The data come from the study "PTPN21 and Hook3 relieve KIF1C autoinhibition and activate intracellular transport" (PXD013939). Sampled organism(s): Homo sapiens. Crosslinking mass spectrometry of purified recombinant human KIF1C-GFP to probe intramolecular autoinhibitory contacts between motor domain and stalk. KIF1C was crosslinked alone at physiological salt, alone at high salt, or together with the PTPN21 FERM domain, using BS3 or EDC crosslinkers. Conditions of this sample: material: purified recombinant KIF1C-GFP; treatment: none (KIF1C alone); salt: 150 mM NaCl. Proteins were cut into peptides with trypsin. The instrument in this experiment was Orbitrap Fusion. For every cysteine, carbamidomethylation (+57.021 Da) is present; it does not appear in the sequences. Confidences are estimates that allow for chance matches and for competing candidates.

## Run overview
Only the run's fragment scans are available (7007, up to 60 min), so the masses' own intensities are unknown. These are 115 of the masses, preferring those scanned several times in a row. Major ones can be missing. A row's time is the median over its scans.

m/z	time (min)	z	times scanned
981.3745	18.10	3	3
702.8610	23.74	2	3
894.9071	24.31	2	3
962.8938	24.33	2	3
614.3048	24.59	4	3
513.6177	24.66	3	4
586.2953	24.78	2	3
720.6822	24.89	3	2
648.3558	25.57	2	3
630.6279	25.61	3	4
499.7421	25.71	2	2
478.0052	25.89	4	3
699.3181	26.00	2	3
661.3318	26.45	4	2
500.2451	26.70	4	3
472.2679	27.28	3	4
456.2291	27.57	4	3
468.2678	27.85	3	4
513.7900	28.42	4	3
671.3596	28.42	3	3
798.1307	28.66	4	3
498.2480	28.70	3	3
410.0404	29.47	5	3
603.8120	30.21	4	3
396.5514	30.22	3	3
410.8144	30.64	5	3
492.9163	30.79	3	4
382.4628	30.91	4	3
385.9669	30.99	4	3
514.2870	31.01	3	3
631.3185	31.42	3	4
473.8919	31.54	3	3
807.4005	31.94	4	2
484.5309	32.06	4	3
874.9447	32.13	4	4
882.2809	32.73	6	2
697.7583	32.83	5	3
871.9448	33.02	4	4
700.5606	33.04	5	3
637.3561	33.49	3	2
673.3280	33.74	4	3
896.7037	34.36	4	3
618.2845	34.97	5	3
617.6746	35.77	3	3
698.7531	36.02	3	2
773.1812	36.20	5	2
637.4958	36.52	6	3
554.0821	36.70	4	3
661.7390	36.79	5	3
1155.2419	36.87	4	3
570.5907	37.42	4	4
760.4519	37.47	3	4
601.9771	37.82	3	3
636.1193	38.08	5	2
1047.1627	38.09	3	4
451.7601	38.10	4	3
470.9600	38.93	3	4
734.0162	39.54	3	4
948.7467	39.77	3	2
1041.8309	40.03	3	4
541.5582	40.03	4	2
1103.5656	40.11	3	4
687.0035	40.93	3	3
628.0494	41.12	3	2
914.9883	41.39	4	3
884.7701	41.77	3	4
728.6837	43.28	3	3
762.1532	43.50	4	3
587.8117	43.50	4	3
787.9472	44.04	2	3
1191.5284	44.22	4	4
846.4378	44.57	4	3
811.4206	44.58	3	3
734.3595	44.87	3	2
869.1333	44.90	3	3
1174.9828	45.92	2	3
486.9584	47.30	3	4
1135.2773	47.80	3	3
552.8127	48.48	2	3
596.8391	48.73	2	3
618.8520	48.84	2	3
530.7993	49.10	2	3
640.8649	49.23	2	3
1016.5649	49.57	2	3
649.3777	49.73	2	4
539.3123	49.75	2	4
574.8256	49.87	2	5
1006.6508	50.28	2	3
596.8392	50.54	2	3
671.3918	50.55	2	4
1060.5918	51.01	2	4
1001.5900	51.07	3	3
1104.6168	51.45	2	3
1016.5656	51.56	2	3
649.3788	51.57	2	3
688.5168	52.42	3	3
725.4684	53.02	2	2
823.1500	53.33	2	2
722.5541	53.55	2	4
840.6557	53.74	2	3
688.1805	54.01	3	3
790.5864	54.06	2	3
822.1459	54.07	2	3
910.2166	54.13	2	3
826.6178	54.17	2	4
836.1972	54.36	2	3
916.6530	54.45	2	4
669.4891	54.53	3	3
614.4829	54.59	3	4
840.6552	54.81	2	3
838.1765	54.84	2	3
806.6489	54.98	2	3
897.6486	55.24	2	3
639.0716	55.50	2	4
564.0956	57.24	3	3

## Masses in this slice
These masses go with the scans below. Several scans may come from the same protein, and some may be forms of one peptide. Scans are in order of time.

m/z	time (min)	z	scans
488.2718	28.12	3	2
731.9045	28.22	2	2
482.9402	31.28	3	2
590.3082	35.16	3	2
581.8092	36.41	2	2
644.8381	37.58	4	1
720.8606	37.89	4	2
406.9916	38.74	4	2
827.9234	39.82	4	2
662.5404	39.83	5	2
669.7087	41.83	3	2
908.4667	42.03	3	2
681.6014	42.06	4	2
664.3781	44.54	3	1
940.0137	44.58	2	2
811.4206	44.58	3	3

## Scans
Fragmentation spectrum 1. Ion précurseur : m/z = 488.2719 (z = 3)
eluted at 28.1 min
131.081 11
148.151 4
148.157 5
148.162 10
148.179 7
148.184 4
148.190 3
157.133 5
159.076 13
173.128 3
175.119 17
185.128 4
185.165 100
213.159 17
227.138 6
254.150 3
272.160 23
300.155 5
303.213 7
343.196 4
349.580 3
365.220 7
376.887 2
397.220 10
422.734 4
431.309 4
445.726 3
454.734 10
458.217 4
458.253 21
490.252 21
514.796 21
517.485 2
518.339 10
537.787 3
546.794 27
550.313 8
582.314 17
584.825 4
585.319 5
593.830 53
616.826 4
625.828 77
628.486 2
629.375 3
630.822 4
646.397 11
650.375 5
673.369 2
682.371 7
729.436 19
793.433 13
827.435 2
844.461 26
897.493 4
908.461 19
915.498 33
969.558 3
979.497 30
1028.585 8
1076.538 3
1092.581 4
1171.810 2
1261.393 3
Interpretation: VISALADM[Oxidation]QSKKR - near certain, 99%
From: Kinesin-like protein KIF1C (KIF1C, O43896)
Annotated peaks: 131.081 is internal SA-CO | 157.133 is internal AL-CO | 159.076 is internal SA | 175.119 is y1 | 185.128 is internal AL | 185.165 is a2 | 213.159 is b2 | 254.150 is internal ISA-H2O | 272.160 is internal ISA | 300.155 is internal LAD | 303.213 is y2 | 343.196 is internal SALA | 365.220 is y6-CH4SO^2 | 397.220 is y6^2 | 422.734 is y7-CH4SO^2 | 431.309 is y3 | 445.726 is y7-H2O^2 | 454.734 is y7^2 | 458.253 is y8-CH4SO^2 | 490.252 is y8^2 | 514.796 is y9-CH4SO^2 | 518.339 is y4 | 537.787 is y9-H2O^2 | 546.794 is y9^2 | 550.313 is y10-CH4SO^2 | 582.314 is y10^2 | 593.830 is y11-CH4SO^2 | 616.826 is y11-H2O^2 | 625.828 is y11^2 | 629.375 is y5-NH3 | 646.397 is y5 | 650.375 is y12-CH4SO^2 | 673.369 is y12-H2O^2 | 682.371 is y12^2 | 729.436 is y6-CH4SO | 793.433 is y6 | 844.461 is y7-CH4SO | 908.461 is y7 | 915.498 is y8-CH4SO | 979.497 is y8 | 1028.585 is y9-CH4SO | 1092.581 is y9

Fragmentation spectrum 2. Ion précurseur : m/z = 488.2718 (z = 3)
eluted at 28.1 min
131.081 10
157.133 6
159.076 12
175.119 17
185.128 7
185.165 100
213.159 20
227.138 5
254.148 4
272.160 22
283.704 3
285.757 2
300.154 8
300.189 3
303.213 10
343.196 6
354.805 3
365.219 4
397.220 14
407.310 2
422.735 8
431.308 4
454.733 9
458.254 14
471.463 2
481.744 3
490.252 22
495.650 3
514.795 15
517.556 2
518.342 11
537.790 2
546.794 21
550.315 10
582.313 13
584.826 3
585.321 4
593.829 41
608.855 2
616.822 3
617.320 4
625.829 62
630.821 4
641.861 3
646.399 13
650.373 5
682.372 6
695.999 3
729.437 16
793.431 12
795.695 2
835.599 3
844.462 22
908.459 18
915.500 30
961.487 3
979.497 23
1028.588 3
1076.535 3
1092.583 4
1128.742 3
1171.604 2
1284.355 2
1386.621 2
Same precursor as scan 1 and at about the same time. Recurring here: that scan's y7^2, y8, y8^2, y9, y9^2, y10^2, y11^2 and y12^2.
Interpretation: VISALADM[Oxidation]QSKKR - near certain, 99%
From: Kinesin-like protein KIF1C (KIF1C, O43896)
Annotated peaks: 131.081 is internal SA-CO | 157.133 is internal AL-CO | 159.076 is internal SA | 175.119 is y1 | 185.128 is internal AL | 185.165 is a2 | 213.159 is b2 | 254.148 is internal ISA-H2O | 272.160 is internal ISA | 300.154 is internal LAD | 300.189 is b3 | 303.213 is y2 | 343.196 is internal SALA | 365.219 is y6-CH4SO^2 | 397.220 is y6^2 | 422.735 is y7-CH4SO^2 | 431.308 is y3 | 454.733 is y7^2 | 458.254 is y8-CH4SO^2 | 481.744 is y8-NH3^2 | 490.252 is y8^2 | 514.795 is y9-CH4SO^2 | 518.342 is y4 | 537.790 is y9-H2O^2 | 546.794 is y9^2 | 550.315 is y10-CH4SO^2 | 582.313 is y10^2 | 593.829 is y11-CH4SO^2 | 616.822 is y11-H2O^2 | 617.320 is y11-NH3^2 | 625.829 is y11^2 | 646.399 is y5 | 650.373 is y12-CH4SO^2 | 682.372 is y12^2 | 729.437 is y6-CH4SO | 793.431 is y6 | 844.462 is y7-CH4SO | 908.459 is y7 | 915.500 is y8-CH4SO | 961.487 is y8-H2O | 979.497 is y8 | 1028.588 is y9-CH4SO | 1092.583 is y9

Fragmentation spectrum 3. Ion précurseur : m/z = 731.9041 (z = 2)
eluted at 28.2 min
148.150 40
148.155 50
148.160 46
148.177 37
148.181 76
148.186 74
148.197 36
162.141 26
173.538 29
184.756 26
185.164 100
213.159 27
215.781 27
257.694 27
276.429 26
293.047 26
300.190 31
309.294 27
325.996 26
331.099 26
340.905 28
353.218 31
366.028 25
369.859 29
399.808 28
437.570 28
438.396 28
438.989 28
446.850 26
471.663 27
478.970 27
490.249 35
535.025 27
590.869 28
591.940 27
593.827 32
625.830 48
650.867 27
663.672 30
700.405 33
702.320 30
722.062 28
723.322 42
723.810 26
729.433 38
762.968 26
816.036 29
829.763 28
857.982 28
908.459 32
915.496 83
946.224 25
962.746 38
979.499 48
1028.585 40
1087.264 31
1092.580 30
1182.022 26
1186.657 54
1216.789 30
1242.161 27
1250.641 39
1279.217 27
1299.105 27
Same neutral mass as scan 2, in a different charge state and at about the same time. Recurring here: scan 2's b2, b3, y7, y8, y8^2, y9 and y11^2.
Interpretation: VISALADM[Oxidation]QSKKR - very likely, 90%
From: Kinesin-like protein KIF1C (KIF1C, O43896)
Annotated peaks: 185.164 is a2 | 213.159 is b2 | 300.190 is b3 | 353.218 is b4-H2O | 490.249 is y8^2 | 593.827 is y11-CH4SO^2 | 625.830 is y11^2 | 729.433 is y6-CH4SO | 908.459 is y7 | 915.496 is y8-CH4SO | 979.499 is y8 | 1028.585 is y9-CH4SO | 1092.580 is y9 | 1186.657 is y11-CH4SO | 1250.641 is y11

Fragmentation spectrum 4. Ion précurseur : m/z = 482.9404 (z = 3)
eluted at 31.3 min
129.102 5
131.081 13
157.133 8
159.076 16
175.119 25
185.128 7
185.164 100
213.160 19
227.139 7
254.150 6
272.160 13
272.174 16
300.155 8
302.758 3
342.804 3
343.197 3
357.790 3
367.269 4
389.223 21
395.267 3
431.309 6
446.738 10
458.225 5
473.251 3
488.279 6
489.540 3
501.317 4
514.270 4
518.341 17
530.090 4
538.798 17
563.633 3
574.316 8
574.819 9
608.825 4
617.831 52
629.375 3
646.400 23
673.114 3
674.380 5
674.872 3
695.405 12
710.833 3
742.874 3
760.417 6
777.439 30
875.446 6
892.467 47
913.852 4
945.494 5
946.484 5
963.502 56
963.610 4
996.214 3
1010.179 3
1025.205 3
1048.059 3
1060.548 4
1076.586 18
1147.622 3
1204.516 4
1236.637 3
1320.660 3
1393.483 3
Against scan 2, the neutral mass is about 15.99 Da lighter. The peaks in common include scan 2's b2, y1, y3, y4 and y5. Moved by the same mass, divided by the ion's charge: that scan's y6 to 777.439, y6^2 to 389.223, y7 to 892.467, y7^2 to 446.738, y8 to 963.502.
Interpretation: VISALADMQSKKR - near certain, 99%
From: Kinesin-like protein KIF1C (KIF1C, O43896)
Annotated peaks: 131.081 is internal SA-CO | 157.133 is internal AL-CO | 159.076 is internal SA | 175.119 is y1 | 185.128 is internal AL | 185.164 is a2 | 213.160 is b2 | 254.150 is internal ISA-H2O | 272.160 is internal ISA | 300.155 is internal LAD | 343.197 is internal SALA | 389.223 is y6^2 | 431.309 is y3 | 446.738 is y7^2 | 473.251 is y8-H2O^2 | 501.317 is y4-NH3 | 518.341 is y4 | 538.798 is y9^2 | 574.316 is y10^2 | 574.819 is y10^2 isotope | 608.825 is y11-H2O^2 | 617.831 is y11^2 | 629.375 is y5-NH3 | 646.400 is y5 | 674.380 is y12^2 | 760.417 is y6-NH3 | 777.439 is y6 | 875.446 is y7-NH3 | 892.467 is y7 | 945.494 is y8-H2O | 946.484 is y8-NH3 | 963.502 is y8 | 1076.586 is y9 | 1147.622 is y10

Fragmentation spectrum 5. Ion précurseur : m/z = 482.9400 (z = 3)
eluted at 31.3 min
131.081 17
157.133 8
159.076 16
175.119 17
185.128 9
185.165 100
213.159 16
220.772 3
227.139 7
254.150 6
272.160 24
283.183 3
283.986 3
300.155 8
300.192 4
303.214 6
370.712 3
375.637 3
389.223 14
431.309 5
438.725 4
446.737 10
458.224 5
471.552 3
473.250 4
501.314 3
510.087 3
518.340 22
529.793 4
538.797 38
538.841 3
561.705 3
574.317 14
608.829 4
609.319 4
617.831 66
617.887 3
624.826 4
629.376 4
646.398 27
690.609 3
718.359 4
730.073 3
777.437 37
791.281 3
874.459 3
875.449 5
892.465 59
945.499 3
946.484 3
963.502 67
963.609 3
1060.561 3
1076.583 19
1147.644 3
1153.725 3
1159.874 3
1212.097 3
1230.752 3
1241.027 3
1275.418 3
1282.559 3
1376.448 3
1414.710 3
The same precursor as scan 4 and at about the same time. Recurring here: scan 4's y6^2, y7, y7^2, y8, y9, y9^2, y10^2 and y11^2.
Interpretation: VISALADMQSKKR - near certain, 99%
From: Kinesin-like protein KIF1C (KIF1C, O43896)
Annotated peaks: 131.081 is internal SA-CO | 157.133 is internal AL-CO | 159.076 is internal SA | 175.119 is y1 | 185.128 is internal AL | 185.165 is a2 | 213.159 is b2 | 254.150 is internal ISA-H2O | 272.160 is internal ISA | 300.155 is internal LAD | 300.192 is b3 | 303.214 is y2 | 389.223 is y6^2 | 431.309 is y3 | 446.737 is y7^2 | 473.250 is y8-H2O^2 | 501.314 is y4-NH3 | 518.340 is y4 | 529.793 is y9-H2O^2 | 538.797 is y9^2 | 574.317 is y10^2 | 608.829 is y11-H2O^2 | 609.319 is y11-NH3^2 | 617.831 is y11^2 | 629.376 is y5-NH3 | 646.398 is y5 | 777.437 is y6 | 874.459 is y7-H2O | 892.465 is y7 | 945.499 is y8-H2O | 946.484 is y8-NH3 | 963.502 is y8 | 1076.583 is y9

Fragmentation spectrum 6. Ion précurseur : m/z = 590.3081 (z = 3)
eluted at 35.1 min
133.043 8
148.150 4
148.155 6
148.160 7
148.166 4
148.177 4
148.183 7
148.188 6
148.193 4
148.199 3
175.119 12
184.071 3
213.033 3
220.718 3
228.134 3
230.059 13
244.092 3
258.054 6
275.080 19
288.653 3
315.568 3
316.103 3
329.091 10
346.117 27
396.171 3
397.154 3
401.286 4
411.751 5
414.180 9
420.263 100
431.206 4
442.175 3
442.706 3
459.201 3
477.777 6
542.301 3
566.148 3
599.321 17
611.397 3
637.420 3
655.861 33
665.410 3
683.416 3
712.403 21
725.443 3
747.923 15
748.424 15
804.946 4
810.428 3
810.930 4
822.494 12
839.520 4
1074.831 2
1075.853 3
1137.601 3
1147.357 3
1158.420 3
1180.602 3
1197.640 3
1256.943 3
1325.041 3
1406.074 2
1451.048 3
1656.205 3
Interpretation: CNAIINEDPNARLIR - near certain, 99%
From: Kinesin-like protein KIF1C (KIF1C, O43896)
Annotated peaks: 133.043 is a1 | 175.119 is y1 | 228.134 is internal IN | 244.092 is internal NE | 258.054 is b2-NH3 | 275.080 is b2 | 329.091 is b3-NH3 | 346.117 is b3 | 401.286 is y3 | 411.751 is y7-NH3^2 | 420.263 is y7^2 | 431.206 is a4 | 442.175 is b4-NH3 | 459.201 is b4 | 477.777 is y8^2 | 542.301 is y9^2 | 599.321 is y10^2 | 611.397 is y5-NH3 | 655.861 is y11^2 | 665.410 is internal PNARLI | 712.403 is y12^2 | 725.443 is y6-NH3 | 747.923 is y13^2 | 748.424 is y13^2 isotope | 804.946 is y14^2 | 822.494 is y7-NH3 | 839.520 is y7 | 1180.602 is y10-NH3 | 1197.640 is y10

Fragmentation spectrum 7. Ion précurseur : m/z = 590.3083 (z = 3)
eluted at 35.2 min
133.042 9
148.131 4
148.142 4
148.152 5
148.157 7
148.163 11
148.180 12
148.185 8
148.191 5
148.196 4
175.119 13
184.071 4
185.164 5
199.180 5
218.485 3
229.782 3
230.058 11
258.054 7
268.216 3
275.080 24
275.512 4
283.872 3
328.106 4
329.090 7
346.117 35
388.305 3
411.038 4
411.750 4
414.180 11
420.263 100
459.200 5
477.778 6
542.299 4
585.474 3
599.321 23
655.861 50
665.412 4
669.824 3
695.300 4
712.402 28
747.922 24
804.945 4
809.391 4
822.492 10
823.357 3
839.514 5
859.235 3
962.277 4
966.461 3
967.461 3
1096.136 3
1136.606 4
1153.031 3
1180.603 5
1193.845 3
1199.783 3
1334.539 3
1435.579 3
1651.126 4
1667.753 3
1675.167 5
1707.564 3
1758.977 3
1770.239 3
The same precursor as scan 6 and at about the same time. The peaks in common include that scan's y7^2, y8^2, y9^2, y10^2, y11^2, y12^2, y13^2 and y14^2.
Interpretation: CNAIINEDPNARLIR - near certain, 99%
From: Kinesin-like protein KIF1C (KIF1C, O43896)
Annotated peaks: 133.042 is a1 | 175.119 is y1 | 258.054 is b2-NH3 | 275.080 is b2 | 328.106 is b3-H2O | 329.090 is b3-NH3 | 346.117 is b3 | 411.750 is y7-NH3^2 | 420.263 is y7^2 | 459.200 is b4 | 477.778 is y8^2 | 542.299 is y9^2 | 599.321 is y10^2 | 655.861 is y11^2 | 665.412 is internal PNARLI | 712.402 is y12^2 | 747.922 is y13^2 | 804.945 is y14^2 | 822.492 is y7-NH3 | 839.514 is y7 | 1180.603 is y10-NH3

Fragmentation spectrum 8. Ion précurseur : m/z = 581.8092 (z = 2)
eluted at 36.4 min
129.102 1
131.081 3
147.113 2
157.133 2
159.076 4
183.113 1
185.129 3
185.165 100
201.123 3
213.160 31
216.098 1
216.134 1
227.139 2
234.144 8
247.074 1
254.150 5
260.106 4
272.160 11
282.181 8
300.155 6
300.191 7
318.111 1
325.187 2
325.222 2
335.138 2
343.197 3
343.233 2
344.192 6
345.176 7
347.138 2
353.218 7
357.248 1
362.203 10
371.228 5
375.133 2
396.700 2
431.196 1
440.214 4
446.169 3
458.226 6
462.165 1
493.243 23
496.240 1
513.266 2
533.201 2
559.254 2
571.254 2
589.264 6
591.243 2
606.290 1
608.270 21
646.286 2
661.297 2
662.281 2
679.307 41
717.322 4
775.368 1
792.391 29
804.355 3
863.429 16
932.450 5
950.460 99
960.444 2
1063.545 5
Against scan 5, this peptide measures about 284.19 Da lighter. Recurring here: scan 5's b2 and b3. Moved by the same mass: that scan's y3 to 147.113 (y1 here), y4 to 234.144 (y2 here), y5 to 362.203 (y3 here), y6 to 493.243 (y4 here), y7 to 608.270 (y5 here).
Interpretation: VISALADMQSK - near certain, 99%
From: Kinesin-like protein KIF1C (KIF1C, O43896)
Annotated peaks: 129.102 is y1-H2O | 131.081 is internal SA-CO | 147.113 is y1 | 157.133 is internal AL-CO | 159.076 is internal SA | 183.113 is internal IS-H2O | 185.129 is internal AL | 185.165 is a2 | 201.123 is internal IS | 213.160 is b2 | 216.098 is internal QS | 216.134 is y2-H2O | 234.144 is y2 | 247.074 is internal DM | 254.150 is internal ISA-H2O | 260.106 is internal MQ | 272.160 is internal ISA | 282.181 is b3-H2O | 300.155 is internal LAD | 300.191 is b3 | 318.111 is internal ADM | 343.197 is internal SALA | 343.233 is a4 | 344.192 is y3-H2O | 345.176 is y3-NH3 | 347.138 is internal MQS | 353.218 is b4-H2O | 362.203 is y3 | 371.228 is b4 | 375.133 is internal DMQ | 396.700 is y7^2 | 431.196 is internal LADM | 446.169 is internal ADMQ | 462.165 is internal DMQS | 493.243 is y4 | 591.243 is y5-NH3 | 608.270 is y5 | 661.297 is y6-H2O | 662.281 is y6-NH3 | 679.307 is y6 | 775.368 is y7-NH3 | 792.391 is y7 | 863.429 is y8 | 932.450 is y9-H2O | 950.460 is y9 | 1063.545 is y10

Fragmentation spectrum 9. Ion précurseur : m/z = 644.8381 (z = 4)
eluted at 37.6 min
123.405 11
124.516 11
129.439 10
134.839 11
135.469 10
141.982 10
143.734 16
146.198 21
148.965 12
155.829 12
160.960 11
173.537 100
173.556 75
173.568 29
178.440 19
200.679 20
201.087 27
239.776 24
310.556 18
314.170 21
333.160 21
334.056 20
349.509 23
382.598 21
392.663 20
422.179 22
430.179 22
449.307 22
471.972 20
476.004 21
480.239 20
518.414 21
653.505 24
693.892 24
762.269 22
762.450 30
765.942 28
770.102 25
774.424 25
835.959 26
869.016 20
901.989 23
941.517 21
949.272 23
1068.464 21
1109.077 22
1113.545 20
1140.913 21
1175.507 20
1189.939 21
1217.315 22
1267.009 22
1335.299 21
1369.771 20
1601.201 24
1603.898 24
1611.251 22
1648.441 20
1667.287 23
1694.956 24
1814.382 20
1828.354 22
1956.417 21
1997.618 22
Interpretation: EALLAEM[Oxidation]GVAVREDGGTVGVFSPKK - long shot, 25%
From: Kinesin-like protein KIF1C (KIF1C, O43896), if the peptide is right
Annotated peaks: 201.087 is b2 | 314.170 is b3 | 762.450 is y7 | 901.989 is y18^2

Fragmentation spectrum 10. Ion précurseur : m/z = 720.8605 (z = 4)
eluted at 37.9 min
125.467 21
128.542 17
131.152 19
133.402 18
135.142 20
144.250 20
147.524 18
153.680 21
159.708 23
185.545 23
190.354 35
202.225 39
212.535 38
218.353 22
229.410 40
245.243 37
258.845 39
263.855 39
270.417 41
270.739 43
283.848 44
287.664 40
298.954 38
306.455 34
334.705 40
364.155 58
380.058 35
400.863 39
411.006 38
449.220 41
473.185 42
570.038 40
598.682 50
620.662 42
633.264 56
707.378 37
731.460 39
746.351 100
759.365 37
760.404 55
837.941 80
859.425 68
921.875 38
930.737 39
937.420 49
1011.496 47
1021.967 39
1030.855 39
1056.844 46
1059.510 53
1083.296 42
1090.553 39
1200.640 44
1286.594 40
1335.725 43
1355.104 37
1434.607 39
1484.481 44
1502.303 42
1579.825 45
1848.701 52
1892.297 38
Interpretation: M[Oxidation]EREALLAEM[Oxidation]GVAVREDGGTVGVFSPK - toss-up, 60%
From: Kinesin-like protein KIF1C (KIF1C, O43896), if the peptide is right
Annotated peaks: 633.264 is b5 | 746.351 is b6 | 837.941 is y17^2 | 859.425 is b7 | 1011.496 is y20^2 | 1059.510 is b9

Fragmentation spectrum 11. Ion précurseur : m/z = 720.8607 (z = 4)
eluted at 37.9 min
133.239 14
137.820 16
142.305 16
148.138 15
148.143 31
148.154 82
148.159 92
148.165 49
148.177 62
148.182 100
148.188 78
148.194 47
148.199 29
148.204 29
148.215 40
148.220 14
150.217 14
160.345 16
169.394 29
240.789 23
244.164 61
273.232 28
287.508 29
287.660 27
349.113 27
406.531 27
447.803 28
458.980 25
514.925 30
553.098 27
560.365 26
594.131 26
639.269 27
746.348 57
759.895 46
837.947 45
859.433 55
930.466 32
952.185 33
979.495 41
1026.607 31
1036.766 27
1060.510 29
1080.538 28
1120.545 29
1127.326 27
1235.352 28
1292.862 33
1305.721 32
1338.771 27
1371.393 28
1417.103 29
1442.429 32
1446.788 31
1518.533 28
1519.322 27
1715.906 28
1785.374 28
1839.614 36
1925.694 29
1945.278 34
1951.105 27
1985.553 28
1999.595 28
Interpretation: M[Oxidation]EREALLAEM[Oxidation]GVAVREDGGTVGVFSPK - toss-up, 60%
From: Kinesin-like protein KIF1C (KIF1C, O43896), if the peptide is right
Annotated peaks: 244.164 is y2 | 746.348 is b6 | 759.895 is y15^2 | 837.947 is y17^2 | 859.433 is b7 | 930.466 is b8

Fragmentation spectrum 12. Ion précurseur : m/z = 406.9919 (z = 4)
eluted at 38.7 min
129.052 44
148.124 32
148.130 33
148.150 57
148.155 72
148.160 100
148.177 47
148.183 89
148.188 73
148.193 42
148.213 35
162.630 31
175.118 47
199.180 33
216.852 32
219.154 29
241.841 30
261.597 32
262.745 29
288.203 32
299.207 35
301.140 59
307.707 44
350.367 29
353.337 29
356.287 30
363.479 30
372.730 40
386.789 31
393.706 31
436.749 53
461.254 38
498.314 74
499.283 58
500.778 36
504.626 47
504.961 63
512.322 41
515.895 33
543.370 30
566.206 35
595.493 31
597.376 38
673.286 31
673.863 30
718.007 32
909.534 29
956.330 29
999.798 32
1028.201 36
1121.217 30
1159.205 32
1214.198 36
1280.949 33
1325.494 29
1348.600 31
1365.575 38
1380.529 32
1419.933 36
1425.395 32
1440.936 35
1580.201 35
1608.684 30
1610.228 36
Interpretation: LIRELQEEVARLR - near certain, 99%
From: Kinesin-like protein KIF1C (KIF1C, O43896)
Annotated peaks: 175.118 is y1 | 199.180 is a2 | 288.203 is y2 | 307.707 is y5^2 | 436.749 is y7^2 | 498.314 is y4-NH3 | 500.778 is y8^2 | 504.626 is y12^3 | 504.961 is y12^3 isotope | 512.322 is b4 | 597.376 is y5-NH3

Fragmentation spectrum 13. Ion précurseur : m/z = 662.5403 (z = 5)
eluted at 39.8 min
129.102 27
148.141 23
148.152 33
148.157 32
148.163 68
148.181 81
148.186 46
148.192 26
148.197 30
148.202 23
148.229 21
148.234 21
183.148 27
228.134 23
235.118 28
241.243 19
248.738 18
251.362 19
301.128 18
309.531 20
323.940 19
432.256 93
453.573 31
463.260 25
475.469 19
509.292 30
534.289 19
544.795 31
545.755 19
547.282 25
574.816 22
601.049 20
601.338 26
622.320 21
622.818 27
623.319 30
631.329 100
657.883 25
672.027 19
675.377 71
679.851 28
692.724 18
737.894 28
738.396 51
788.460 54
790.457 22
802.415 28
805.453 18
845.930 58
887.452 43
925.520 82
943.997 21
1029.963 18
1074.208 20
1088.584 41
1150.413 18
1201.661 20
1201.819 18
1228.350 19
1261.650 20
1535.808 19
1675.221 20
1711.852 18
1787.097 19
Interpretation: KTPHLVNLNEDPLM[Oxidation]SECLLYHIKDGVTR - near certain, 99%
From: Kinesin-like protein KIF1C (KIF1C, O43896)
Annotated peaks: 228.134 is internal NL | 235.118 is internal PH | 301.128 is internal YH | 432.256 is y4 | 453.573 is b12^3 | 463.260 is y8^2 | 509.292 is b9^2 | 544.795 is y9^2 | 547.282 is y5 | 601.338 is y10^2 | 622.320 is b11-H2O^2 | 622.818 is b11-NH3^2 | 623.319 is b11-NH3^2 isotope | 631.329 is b11^2 | 657.883 is y11^2 | 675.377 is y6 | 679.851 is b12^2 | 737.894 is y12^2 | 788.460 is y7 | 790.457 is b7 | 802.415 is y13^2 | 845.930 is y14^2 | 925.520 is y8 | 1088.584 is y9 | 1201.661 is y10 | 1261.650 is b11

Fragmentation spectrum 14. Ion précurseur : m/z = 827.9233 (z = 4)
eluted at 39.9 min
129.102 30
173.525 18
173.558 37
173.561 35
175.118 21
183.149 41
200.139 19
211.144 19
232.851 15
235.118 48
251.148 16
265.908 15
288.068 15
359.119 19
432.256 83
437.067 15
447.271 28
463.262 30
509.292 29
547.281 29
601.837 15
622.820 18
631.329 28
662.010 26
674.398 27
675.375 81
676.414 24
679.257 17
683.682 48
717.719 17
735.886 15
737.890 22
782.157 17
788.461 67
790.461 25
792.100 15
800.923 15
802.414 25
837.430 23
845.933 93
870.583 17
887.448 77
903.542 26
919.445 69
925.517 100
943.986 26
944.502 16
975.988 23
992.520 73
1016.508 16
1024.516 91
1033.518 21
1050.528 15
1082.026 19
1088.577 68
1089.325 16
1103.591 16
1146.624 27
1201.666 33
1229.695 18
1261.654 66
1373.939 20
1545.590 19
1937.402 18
The same neutral mass as scan 13, at another charge and at about the same time. Shared peaks include that scan's y7, y8, y8^2, y9, y10, y12^2, y13^2 and y14^2.
Interpretation: KTPHLVNLNEDPLM[Oxidation]SECLLYHIKDGVTR - near certain, 99%
From: Kinesin-like protein KIF1C (KIF1C, O43896)
Annotated peaks: 175.118 is y1 | 183.149 is internal PL-CO | 211.144 is internal PL | 235.118 is internal PH | 251.148 is internal HL | 359.119 is internal NED | 432.256 is y4 | 447.271 is internal PHLV | 463.262 is y8^2 | 509.292 is b9^2 | 547.281 is y5 | 622.820 is b11-NH3^2 | 631.329 is b11^2 | 674.398 is internal PHLVNL | 675.375 is y6 | 676.414 is b6 | 737.890 is y12^2 | 788.461 is y7 | 790.461 is b7 | 802.414 is y13^2 | 845.933 is y14^2 | 887.448 is y15-CH4SO^2 | 903.542 is b8 | 919.445 is y15^2 | 925.517 is y8 | 943.986 is y16-CH4SO^2 | 975.988 is y16^2 | 992.520 is y17-CH4SO^2 | 1024.516 is y17^2 | 1082.026 is y18^2 | 1088.577 is y9 | 1146.624 is b10 | 1201.666 is y10 | 1261.654 is b11

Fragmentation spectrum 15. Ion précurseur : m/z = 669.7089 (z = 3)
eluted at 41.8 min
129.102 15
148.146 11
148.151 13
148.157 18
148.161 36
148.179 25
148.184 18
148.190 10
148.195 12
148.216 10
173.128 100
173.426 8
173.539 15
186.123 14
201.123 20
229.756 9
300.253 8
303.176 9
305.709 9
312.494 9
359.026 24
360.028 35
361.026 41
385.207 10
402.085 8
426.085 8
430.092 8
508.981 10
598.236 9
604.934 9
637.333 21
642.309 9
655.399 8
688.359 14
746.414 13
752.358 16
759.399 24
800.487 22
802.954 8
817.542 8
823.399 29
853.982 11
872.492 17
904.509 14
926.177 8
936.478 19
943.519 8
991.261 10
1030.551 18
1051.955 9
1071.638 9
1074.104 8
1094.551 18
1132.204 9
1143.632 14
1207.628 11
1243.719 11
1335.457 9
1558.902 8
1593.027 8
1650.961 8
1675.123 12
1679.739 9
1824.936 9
Interpretation: SLTTLGKVISALADM[Oxidation]QSKK - near certain, 99%
From: Kinesin-like protein KIF1C (KIF1C, O43896)
Annotated peaks: 129.102 is y1-H2O | 173.128 is a2 | 201.123 is b2 | 385.207 is b4-H2O | 637.333 is y5 | 688.359 is y6-CH4SO | 746.414 is y14^2 | 752.358 is y6 | 759.399 is y7-CH4SO | 800.487 is b8 | 802.954 is y15^2 | 823.399 is y7 | 936.478 is y8 | 943.519 is y9-CH4SO | 1030.551 is y10-CH4SO | 1071.638 is b11 | 1094.551 is y10 | 1143.632 is y11-CH4SO | 1207.628 is y11

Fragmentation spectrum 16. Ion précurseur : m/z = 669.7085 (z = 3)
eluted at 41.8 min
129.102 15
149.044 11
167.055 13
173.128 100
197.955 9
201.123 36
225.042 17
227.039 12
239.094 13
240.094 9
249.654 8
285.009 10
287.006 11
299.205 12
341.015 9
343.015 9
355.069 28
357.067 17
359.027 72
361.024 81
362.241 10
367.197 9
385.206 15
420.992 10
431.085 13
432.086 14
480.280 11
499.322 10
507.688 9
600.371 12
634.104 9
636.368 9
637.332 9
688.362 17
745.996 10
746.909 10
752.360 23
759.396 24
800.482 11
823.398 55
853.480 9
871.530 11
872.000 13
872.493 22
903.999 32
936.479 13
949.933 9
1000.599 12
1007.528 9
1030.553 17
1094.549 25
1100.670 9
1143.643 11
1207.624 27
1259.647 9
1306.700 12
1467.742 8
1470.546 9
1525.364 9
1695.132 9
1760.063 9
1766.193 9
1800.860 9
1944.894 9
Same precursor as scan 15 and at about the same time. The peaks in common include that scan's b2, b8, y5, y6, y7, y8, y10 and y11.
Interpretation: SLTTLGKVISALADM[Oxidation]QSKK - near certain, 99%
From: Kinesin-like protein KIF1C (KIF1C, O43896)
Annotated peaks: 129.102 is y1-H2O | 173.128 is a2 | 201.123 is b2 | 299.205 is internal LGK | 362.241 is y3 | 385.206 is b4-H2O | 637.332 is y5 | 688.362 is y6-CH4SO | 752.360 is y6 | 759.396 is y7-CH4SO | 800.482 is b8 | 823.398 is y7 | 853.480 is y16^2 | 872.000 is y17-CH4SO^2 | 903.999 is y17^2 | 936.479 is y8 | 1000.599 is b10 | 1007.528 is y9 | 1030.553 is y10-CH4SO | 1094.549 is y10 | 1207.624 is y11 | 1306.700 is y12

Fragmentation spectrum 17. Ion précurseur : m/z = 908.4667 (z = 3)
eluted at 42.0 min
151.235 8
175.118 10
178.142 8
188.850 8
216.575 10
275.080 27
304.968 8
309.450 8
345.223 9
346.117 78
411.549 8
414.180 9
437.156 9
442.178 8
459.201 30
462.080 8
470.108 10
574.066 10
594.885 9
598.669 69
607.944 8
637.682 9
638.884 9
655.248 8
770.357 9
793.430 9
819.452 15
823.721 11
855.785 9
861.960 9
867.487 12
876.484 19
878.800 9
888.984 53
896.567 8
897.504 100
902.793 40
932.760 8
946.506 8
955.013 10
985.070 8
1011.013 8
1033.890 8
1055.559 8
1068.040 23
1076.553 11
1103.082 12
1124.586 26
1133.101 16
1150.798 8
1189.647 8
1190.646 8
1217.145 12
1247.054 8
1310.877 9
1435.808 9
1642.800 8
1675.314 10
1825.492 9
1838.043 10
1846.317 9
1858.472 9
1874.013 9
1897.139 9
Relative to scan 7, this peptide measures about 954.48 Da heavier. Recurring here: that scan's b2, b3, b4 and y1. Moved by the same mass, divided by the ion's charge: that scan's y7^2 to 897.504 (y15^2 here), y8^2 to 955.013 (y16^2 here), y10^2 to 1076.553 (y18^2 here), y11^2 to 1133.101 (y19^2 here), y12^2 to 1189.647 (y20^2 here).
Interpretation: CNAIINEDPNARLIRELQEEVAR - very likely, 90%
From: Kinesin-like protein KIF1C (KIF1C, O43896)
Annotated peaks: 175.118 is y1 | 275.080 is b2 | 345.223 is y3 | 346.117 is b3 | 442.178 is b4-NH3 | 459.201 is b4 | 793.430 is y20^3 | 888.984 is y15-NH3^2 | 897.504 is y15^2 | 902.793 is p-NH3^3 | 946.506 is y16-NH3^2 | 955.013 is y16^2 | 1011.013 is y17-NH3^2 | 1068.040 is y18-NH3^2 | 1076.553 is y18^2 | 1124.586 is y19-NH3^2 | 1133.101 is y19^2 | 1189.647 is y20^2

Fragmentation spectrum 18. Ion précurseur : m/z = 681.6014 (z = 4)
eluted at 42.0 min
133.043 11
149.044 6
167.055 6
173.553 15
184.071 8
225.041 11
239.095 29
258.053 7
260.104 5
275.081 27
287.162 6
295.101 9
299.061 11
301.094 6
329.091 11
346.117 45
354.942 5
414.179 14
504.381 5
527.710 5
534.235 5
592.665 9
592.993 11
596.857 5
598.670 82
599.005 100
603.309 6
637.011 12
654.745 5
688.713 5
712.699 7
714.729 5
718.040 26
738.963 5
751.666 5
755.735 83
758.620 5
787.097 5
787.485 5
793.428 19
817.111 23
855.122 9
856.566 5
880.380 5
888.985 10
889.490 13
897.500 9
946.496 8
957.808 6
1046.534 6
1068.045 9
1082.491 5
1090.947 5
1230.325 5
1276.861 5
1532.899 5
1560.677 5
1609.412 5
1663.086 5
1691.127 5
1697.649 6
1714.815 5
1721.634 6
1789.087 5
The same neutral mass as scan 17, in a different charge state and at about the same time. Shared peaks include that scan's b2, b3, y15^2 and y20^3.
Interpretation: CNAIINEDPNARLIRELQEEVAR - very likely, 90%
From: Kinesin-like protein KIF1C (KIF1C, O43896)
Annotated peaks: 133.043 is a1 | 258.053 is b2-NH3 | 275.081 is b2 | 329.091 is b3-NH3 | 346.117 is b3 | 598.670 is y15^3 | 599.005 is y15^3 isotope | 603.309 is y5 | 637.011 is y16^3 | 718.040 is y18^3 | 755.735 is y19^3 | 793.428 is y20^3 | 817.111 is y21^3 | 855.122 is y22^3 | 888.985 is y15-NH3^2 | 889.490 is y15-NH3^2 isotope | 897.500 is y15^2 | 946.496 is y16-NH3^2 | 1068.045 is y18-NH3^2

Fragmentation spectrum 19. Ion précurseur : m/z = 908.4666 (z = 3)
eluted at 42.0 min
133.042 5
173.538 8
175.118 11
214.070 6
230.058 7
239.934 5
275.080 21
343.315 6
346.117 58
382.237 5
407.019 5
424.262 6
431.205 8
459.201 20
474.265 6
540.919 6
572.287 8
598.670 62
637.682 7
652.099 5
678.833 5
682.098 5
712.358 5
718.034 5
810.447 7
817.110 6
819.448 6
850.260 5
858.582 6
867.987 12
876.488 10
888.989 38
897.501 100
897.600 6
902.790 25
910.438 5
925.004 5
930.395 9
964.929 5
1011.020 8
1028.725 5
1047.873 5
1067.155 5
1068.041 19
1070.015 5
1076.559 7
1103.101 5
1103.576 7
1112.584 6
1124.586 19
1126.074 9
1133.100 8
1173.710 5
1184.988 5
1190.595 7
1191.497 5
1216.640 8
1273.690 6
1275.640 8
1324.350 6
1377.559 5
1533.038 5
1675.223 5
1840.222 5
The same precursor as scan 17 and at about the same time. The peaks in common include that scan's b2, b3, b4, y1, y15^2, y18^2 and y19^2.
Interpretation: CNAIINEDPNARLIRELQEEVAR - very likely, 90%
From: Kinesin-like protein KIF1C (KIF1C, O43896)
Annotated peaks: 133.042 is a1 | 175.118 is y1 | 275.080 is b2 | 346.117 is b3 | 431.205 is a4 | 459.201 is b4 | 474.265 is y4 | 572.287 is b5 | 817.110 is y21^3 | 888.989 is y15-NH3^2 | 897.501 is y15^2 | 902.790 is p-NH3^3 | 930.395 is b8 | 1011.020 is y17-NH3^2 | 1068.041 is y18-NH3^2 | 1076.559 is y18^2 | 1124.586 is y19-NH3^2 | 1133.100 is y19^2 | 1216.640 is y21-NH3^2

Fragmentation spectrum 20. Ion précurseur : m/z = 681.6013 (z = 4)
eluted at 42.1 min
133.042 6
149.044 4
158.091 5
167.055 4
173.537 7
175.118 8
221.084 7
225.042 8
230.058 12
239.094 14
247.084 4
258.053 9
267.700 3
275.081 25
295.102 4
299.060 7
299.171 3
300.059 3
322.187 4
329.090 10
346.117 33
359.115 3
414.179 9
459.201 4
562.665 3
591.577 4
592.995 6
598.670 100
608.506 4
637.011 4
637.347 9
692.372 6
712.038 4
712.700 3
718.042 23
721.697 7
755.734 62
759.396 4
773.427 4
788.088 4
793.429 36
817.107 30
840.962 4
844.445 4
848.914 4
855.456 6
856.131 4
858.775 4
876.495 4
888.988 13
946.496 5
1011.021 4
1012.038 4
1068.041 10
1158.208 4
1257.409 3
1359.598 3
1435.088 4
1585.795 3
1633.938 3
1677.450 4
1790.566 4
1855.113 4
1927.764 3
Same precursor as scan 18 and at about the same time. Recurring here: scan 18's b2, b3, y15^3, y16^3, y18^3, y19^3, y20^3 and y21^3.
Interpretation: CNAIINEDPNARLIRELQEEVAR - very likely, 90%
From: Kinesin-like protein KIF1C (KIF1C, O43896)
Annotated peaks: 133.042 is a1 | 158.091 is y1-NH3 | 175.118 is y1 | 247.084 is a2 | 258.053 is b2-NH3 | 275.081 is b2 | 299.171 is internal NAI | 329.090 is b3-NH3 | 346.117 is b3 | 459.201 is b4 | 598.670 is y15^3 | 637.011 is y16^3 | 637.347 is y16^3 isotope | 718.042 is y18^3 | 755.734 is y19^3 | 793.429 is y20^3 | 817.107 is y21^3 | 844.445 is y7 | 888.988 is y15-NH3^2 | 946.496 is y16-NH3^2 | 1011.021 is y17-NH3^2 | 1068.041 is y18-NH3^2

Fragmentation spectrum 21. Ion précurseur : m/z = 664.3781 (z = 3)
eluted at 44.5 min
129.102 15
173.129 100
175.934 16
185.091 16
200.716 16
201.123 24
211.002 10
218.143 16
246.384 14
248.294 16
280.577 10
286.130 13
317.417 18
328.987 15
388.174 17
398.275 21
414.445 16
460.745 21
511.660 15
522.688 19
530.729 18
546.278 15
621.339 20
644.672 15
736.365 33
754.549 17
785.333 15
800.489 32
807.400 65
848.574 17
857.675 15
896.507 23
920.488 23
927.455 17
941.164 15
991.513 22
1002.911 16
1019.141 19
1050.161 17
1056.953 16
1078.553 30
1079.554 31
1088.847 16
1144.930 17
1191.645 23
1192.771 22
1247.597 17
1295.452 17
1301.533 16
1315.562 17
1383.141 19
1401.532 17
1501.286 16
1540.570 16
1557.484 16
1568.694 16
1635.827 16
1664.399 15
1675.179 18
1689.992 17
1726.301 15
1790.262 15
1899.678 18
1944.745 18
Relative to scan 16, the neutral mass is about 15.99 Da lighter. Recurring here: that scan's b2 and b8. Moved by the same mass: scan 16's y5 to 621.339, y6 to 736.365, y7 to 807.400, y8 to 920.488, y10 to 1078.553.
Interpretation: SLTTLGKVISALADMQSKK - very likely, 90%
From: Kinesin-like protein KIF1C (KIF1C, O43896)
Annotated peaks: 129.102 is y1-H2O | 173.129 is a2 | 201.123 is b2 | 398.275 is internal LGKV | 460.745 is y8^2 | 621.339 is y5 | 736.365 is y6 | 800.489 is b8 | 807.400 is y7 | 920.488 is y8 | 991.513 is y9 | 1078.553 is y10 | 1079.554 is y10 isotope | 1191.645 is y11

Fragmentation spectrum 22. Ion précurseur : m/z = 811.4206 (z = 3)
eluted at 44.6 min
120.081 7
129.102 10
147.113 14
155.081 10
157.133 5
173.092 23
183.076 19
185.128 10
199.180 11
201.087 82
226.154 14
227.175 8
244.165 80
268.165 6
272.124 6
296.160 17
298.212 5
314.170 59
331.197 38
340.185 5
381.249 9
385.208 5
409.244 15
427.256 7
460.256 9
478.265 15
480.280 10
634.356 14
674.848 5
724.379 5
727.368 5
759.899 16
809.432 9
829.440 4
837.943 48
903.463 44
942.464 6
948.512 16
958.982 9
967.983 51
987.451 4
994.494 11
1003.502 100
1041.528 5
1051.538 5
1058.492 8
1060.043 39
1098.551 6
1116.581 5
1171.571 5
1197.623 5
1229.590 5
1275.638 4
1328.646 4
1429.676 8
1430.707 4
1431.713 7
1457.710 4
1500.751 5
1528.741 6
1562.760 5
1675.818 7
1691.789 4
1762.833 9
Interpretation: EALLAEMGVAVREDGGTVGVFSPK - near certain, 99%
From: Kinesin-like protein KIF1C (KIF1C, O43896)
Annotated peaks: 120.081 is imm(F) | 129.102 is y1-H2O | 147.113 is y1 | 157.133 is internal AL-CO | 173.092 is a2 | 183.076 is b2-H2O | 185.128 is internal AL | 199.180 is internal LL-CO | 201.087 is b2 | 226.154 is y2-H2O | 227.175 is internal LL | 244.165 is y2 | 296.160 is b3-H2O | 298.212 is internal ALL | 314.170 is b3 | 331.197 is y3 | 409.244 is b4-H2O | 427.256 is b4 | 460.256 is y4-H2O | 478.265 is y4 | 480.280 is b5-H2O | 634.356 is y6 | 674.848 is y13^2 | 724.379 is y14^2 | 759.899 is y15^2 | 809.432 is y16^2 | 837.943 is y17^2 | 903.463 is y18^2 | 948.512 is y10 | 958.982 is y19-H2O^2 | 967.983 is y19^2 | 994.494 is y20-H2O^2 | 1003.502 is y20^2 | 1051.538 is b21^2 | 1060.043 is y21^2 | 1116.581 is y22^2

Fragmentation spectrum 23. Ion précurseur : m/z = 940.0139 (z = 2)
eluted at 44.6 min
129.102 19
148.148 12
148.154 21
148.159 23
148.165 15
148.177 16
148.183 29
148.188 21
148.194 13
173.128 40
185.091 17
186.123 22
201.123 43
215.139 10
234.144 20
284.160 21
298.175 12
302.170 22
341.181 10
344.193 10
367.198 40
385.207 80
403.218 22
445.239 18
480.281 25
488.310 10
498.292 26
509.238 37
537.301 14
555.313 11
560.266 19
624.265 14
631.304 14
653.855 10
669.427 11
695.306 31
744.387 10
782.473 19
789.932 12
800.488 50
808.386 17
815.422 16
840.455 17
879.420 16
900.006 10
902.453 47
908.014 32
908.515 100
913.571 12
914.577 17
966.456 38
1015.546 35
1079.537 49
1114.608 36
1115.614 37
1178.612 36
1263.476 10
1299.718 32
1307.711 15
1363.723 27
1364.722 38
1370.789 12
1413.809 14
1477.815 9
Compared with scan 16, the neutral mass is about 128.09 Da lighter. Shared peaks include scan 16's b2 and b8. Moved by the same mass: scan 16's y3 to 234.144 (y2 here), y5 to 509.238 (y4 here), y6 to 624.265 (y5 here), y7 to 695.306 (y6 here), y8 to 808.386 (y7 here).
Interpretation: SLTTLGKVISALADM[Oxidation]QSK - near certain, 99%
From: Kinesin-like protein KIF1C (KIF1C, O43896)
Annotated peaks: 129.102 is y1-H2O | 173.128 is a2 | 186.123 is internal GK | 201.123 is b2 | 215.139 is internal LT | 234.144 is y2 | 284.160 is b3-H2O | 302.170 is b3 | 344.193 is y3-H2O | 385.207 is b4-H2O | 403.218 is b4 | 445.239 is y4-CH4SO | 498.292 is b5-H2O | 509.238 is y4 | 555.313 is b6-H2O | 560.266 is y5-CH4SO | 624.265 is y5 | 631.304 is y6-CH4SO | 653.855 is y12^2 | 695.306 is y6 | 744.387 is y7-CH4SO | 782.473 is b8-H2O | 800.488 is b8 | 808.386 is y7 | 815.422 is y8-CH4SO | 879.420 is y8 | 902.453 is y9-CH4SO | 908.014 is p-CH4SO^2 | 913.571 is b9 | 966.456 is y9 | 1015.546 is y10-CH4SO | 1079.537 is y10 | 1114.608 is y11-CH4SO | 1115.614 is y11-CH4SO isotope | 1178.612 is y11 | 1299.718 is y13-CH4SO | 1363.723 is y13 | 1364.722 is y13 isotope | 1370.789 is b14

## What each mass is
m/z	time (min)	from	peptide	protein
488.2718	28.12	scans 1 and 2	VISALADM[Oxidation]QSKKR	KIF1C
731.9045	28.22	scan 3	VISALADM[Oxidation]QSKKR	KIF1C
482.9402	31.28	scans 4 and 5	VISALADMQSKKR	KIF1C
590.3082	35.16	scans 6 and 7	CNAIINEDPNARLIR	KIF1C
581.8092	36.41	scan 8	VISALADMQSK	KIF1C
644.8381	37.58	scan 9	EALLAEM[Oxidation]GVAVREDGGTVGVFSPKK (only a guess)	KIF1C, if the peptide is right
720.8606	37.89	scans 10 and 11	M[Oxidation]EREALLAEM[Oxidation]GVAVREDGGTVGVFSPK (uncertain)	KIF1C, if the peptide is right
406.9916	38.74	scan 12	LIRELQEEVARLR	KIF1C
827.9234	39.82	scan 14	KTPHLVNLNEDPLM[Oxidation]SECLLYHIKDGVTR	KIF1C
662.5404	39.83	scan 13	KTPHLVNLNEDPLM[Oxidation]SECLLYHIKDGVTR	KIF1C
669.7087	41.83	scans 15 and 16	SLTTLGKVISALADM[Oxidation]QSKK	KIF1C
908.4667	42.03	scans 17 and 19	CNAIINEDPNARLIRELQEEVAR	KIF1C
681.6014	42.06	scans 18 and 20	CNAIINEDPNARLIRELQEEVAR	KIF1C
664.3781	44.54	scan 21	SLTTLGKVISALADMQSKK	KIF1C
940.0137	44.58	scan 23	SLTTLGKVISALADM[Oxidation]QSK	KIF1C
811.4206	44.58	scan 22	EALLAEMGVAVREDGGTVGVFSPK	KIF1C

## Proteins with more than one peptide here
- Scans 1, 2, 3, 4, 5, 6, 7, 8, 12, 13, 14, 15, 16, 17, 18, 19, 20, 21, 22 and 23: 9 peptides of Kinesin-like protein KIF1C (KIF1C, O43896). These scans cover residues 274-293, 350-374 and 473-524 of its 1103 residues. Scans 9, 10 and 11 may belong here too.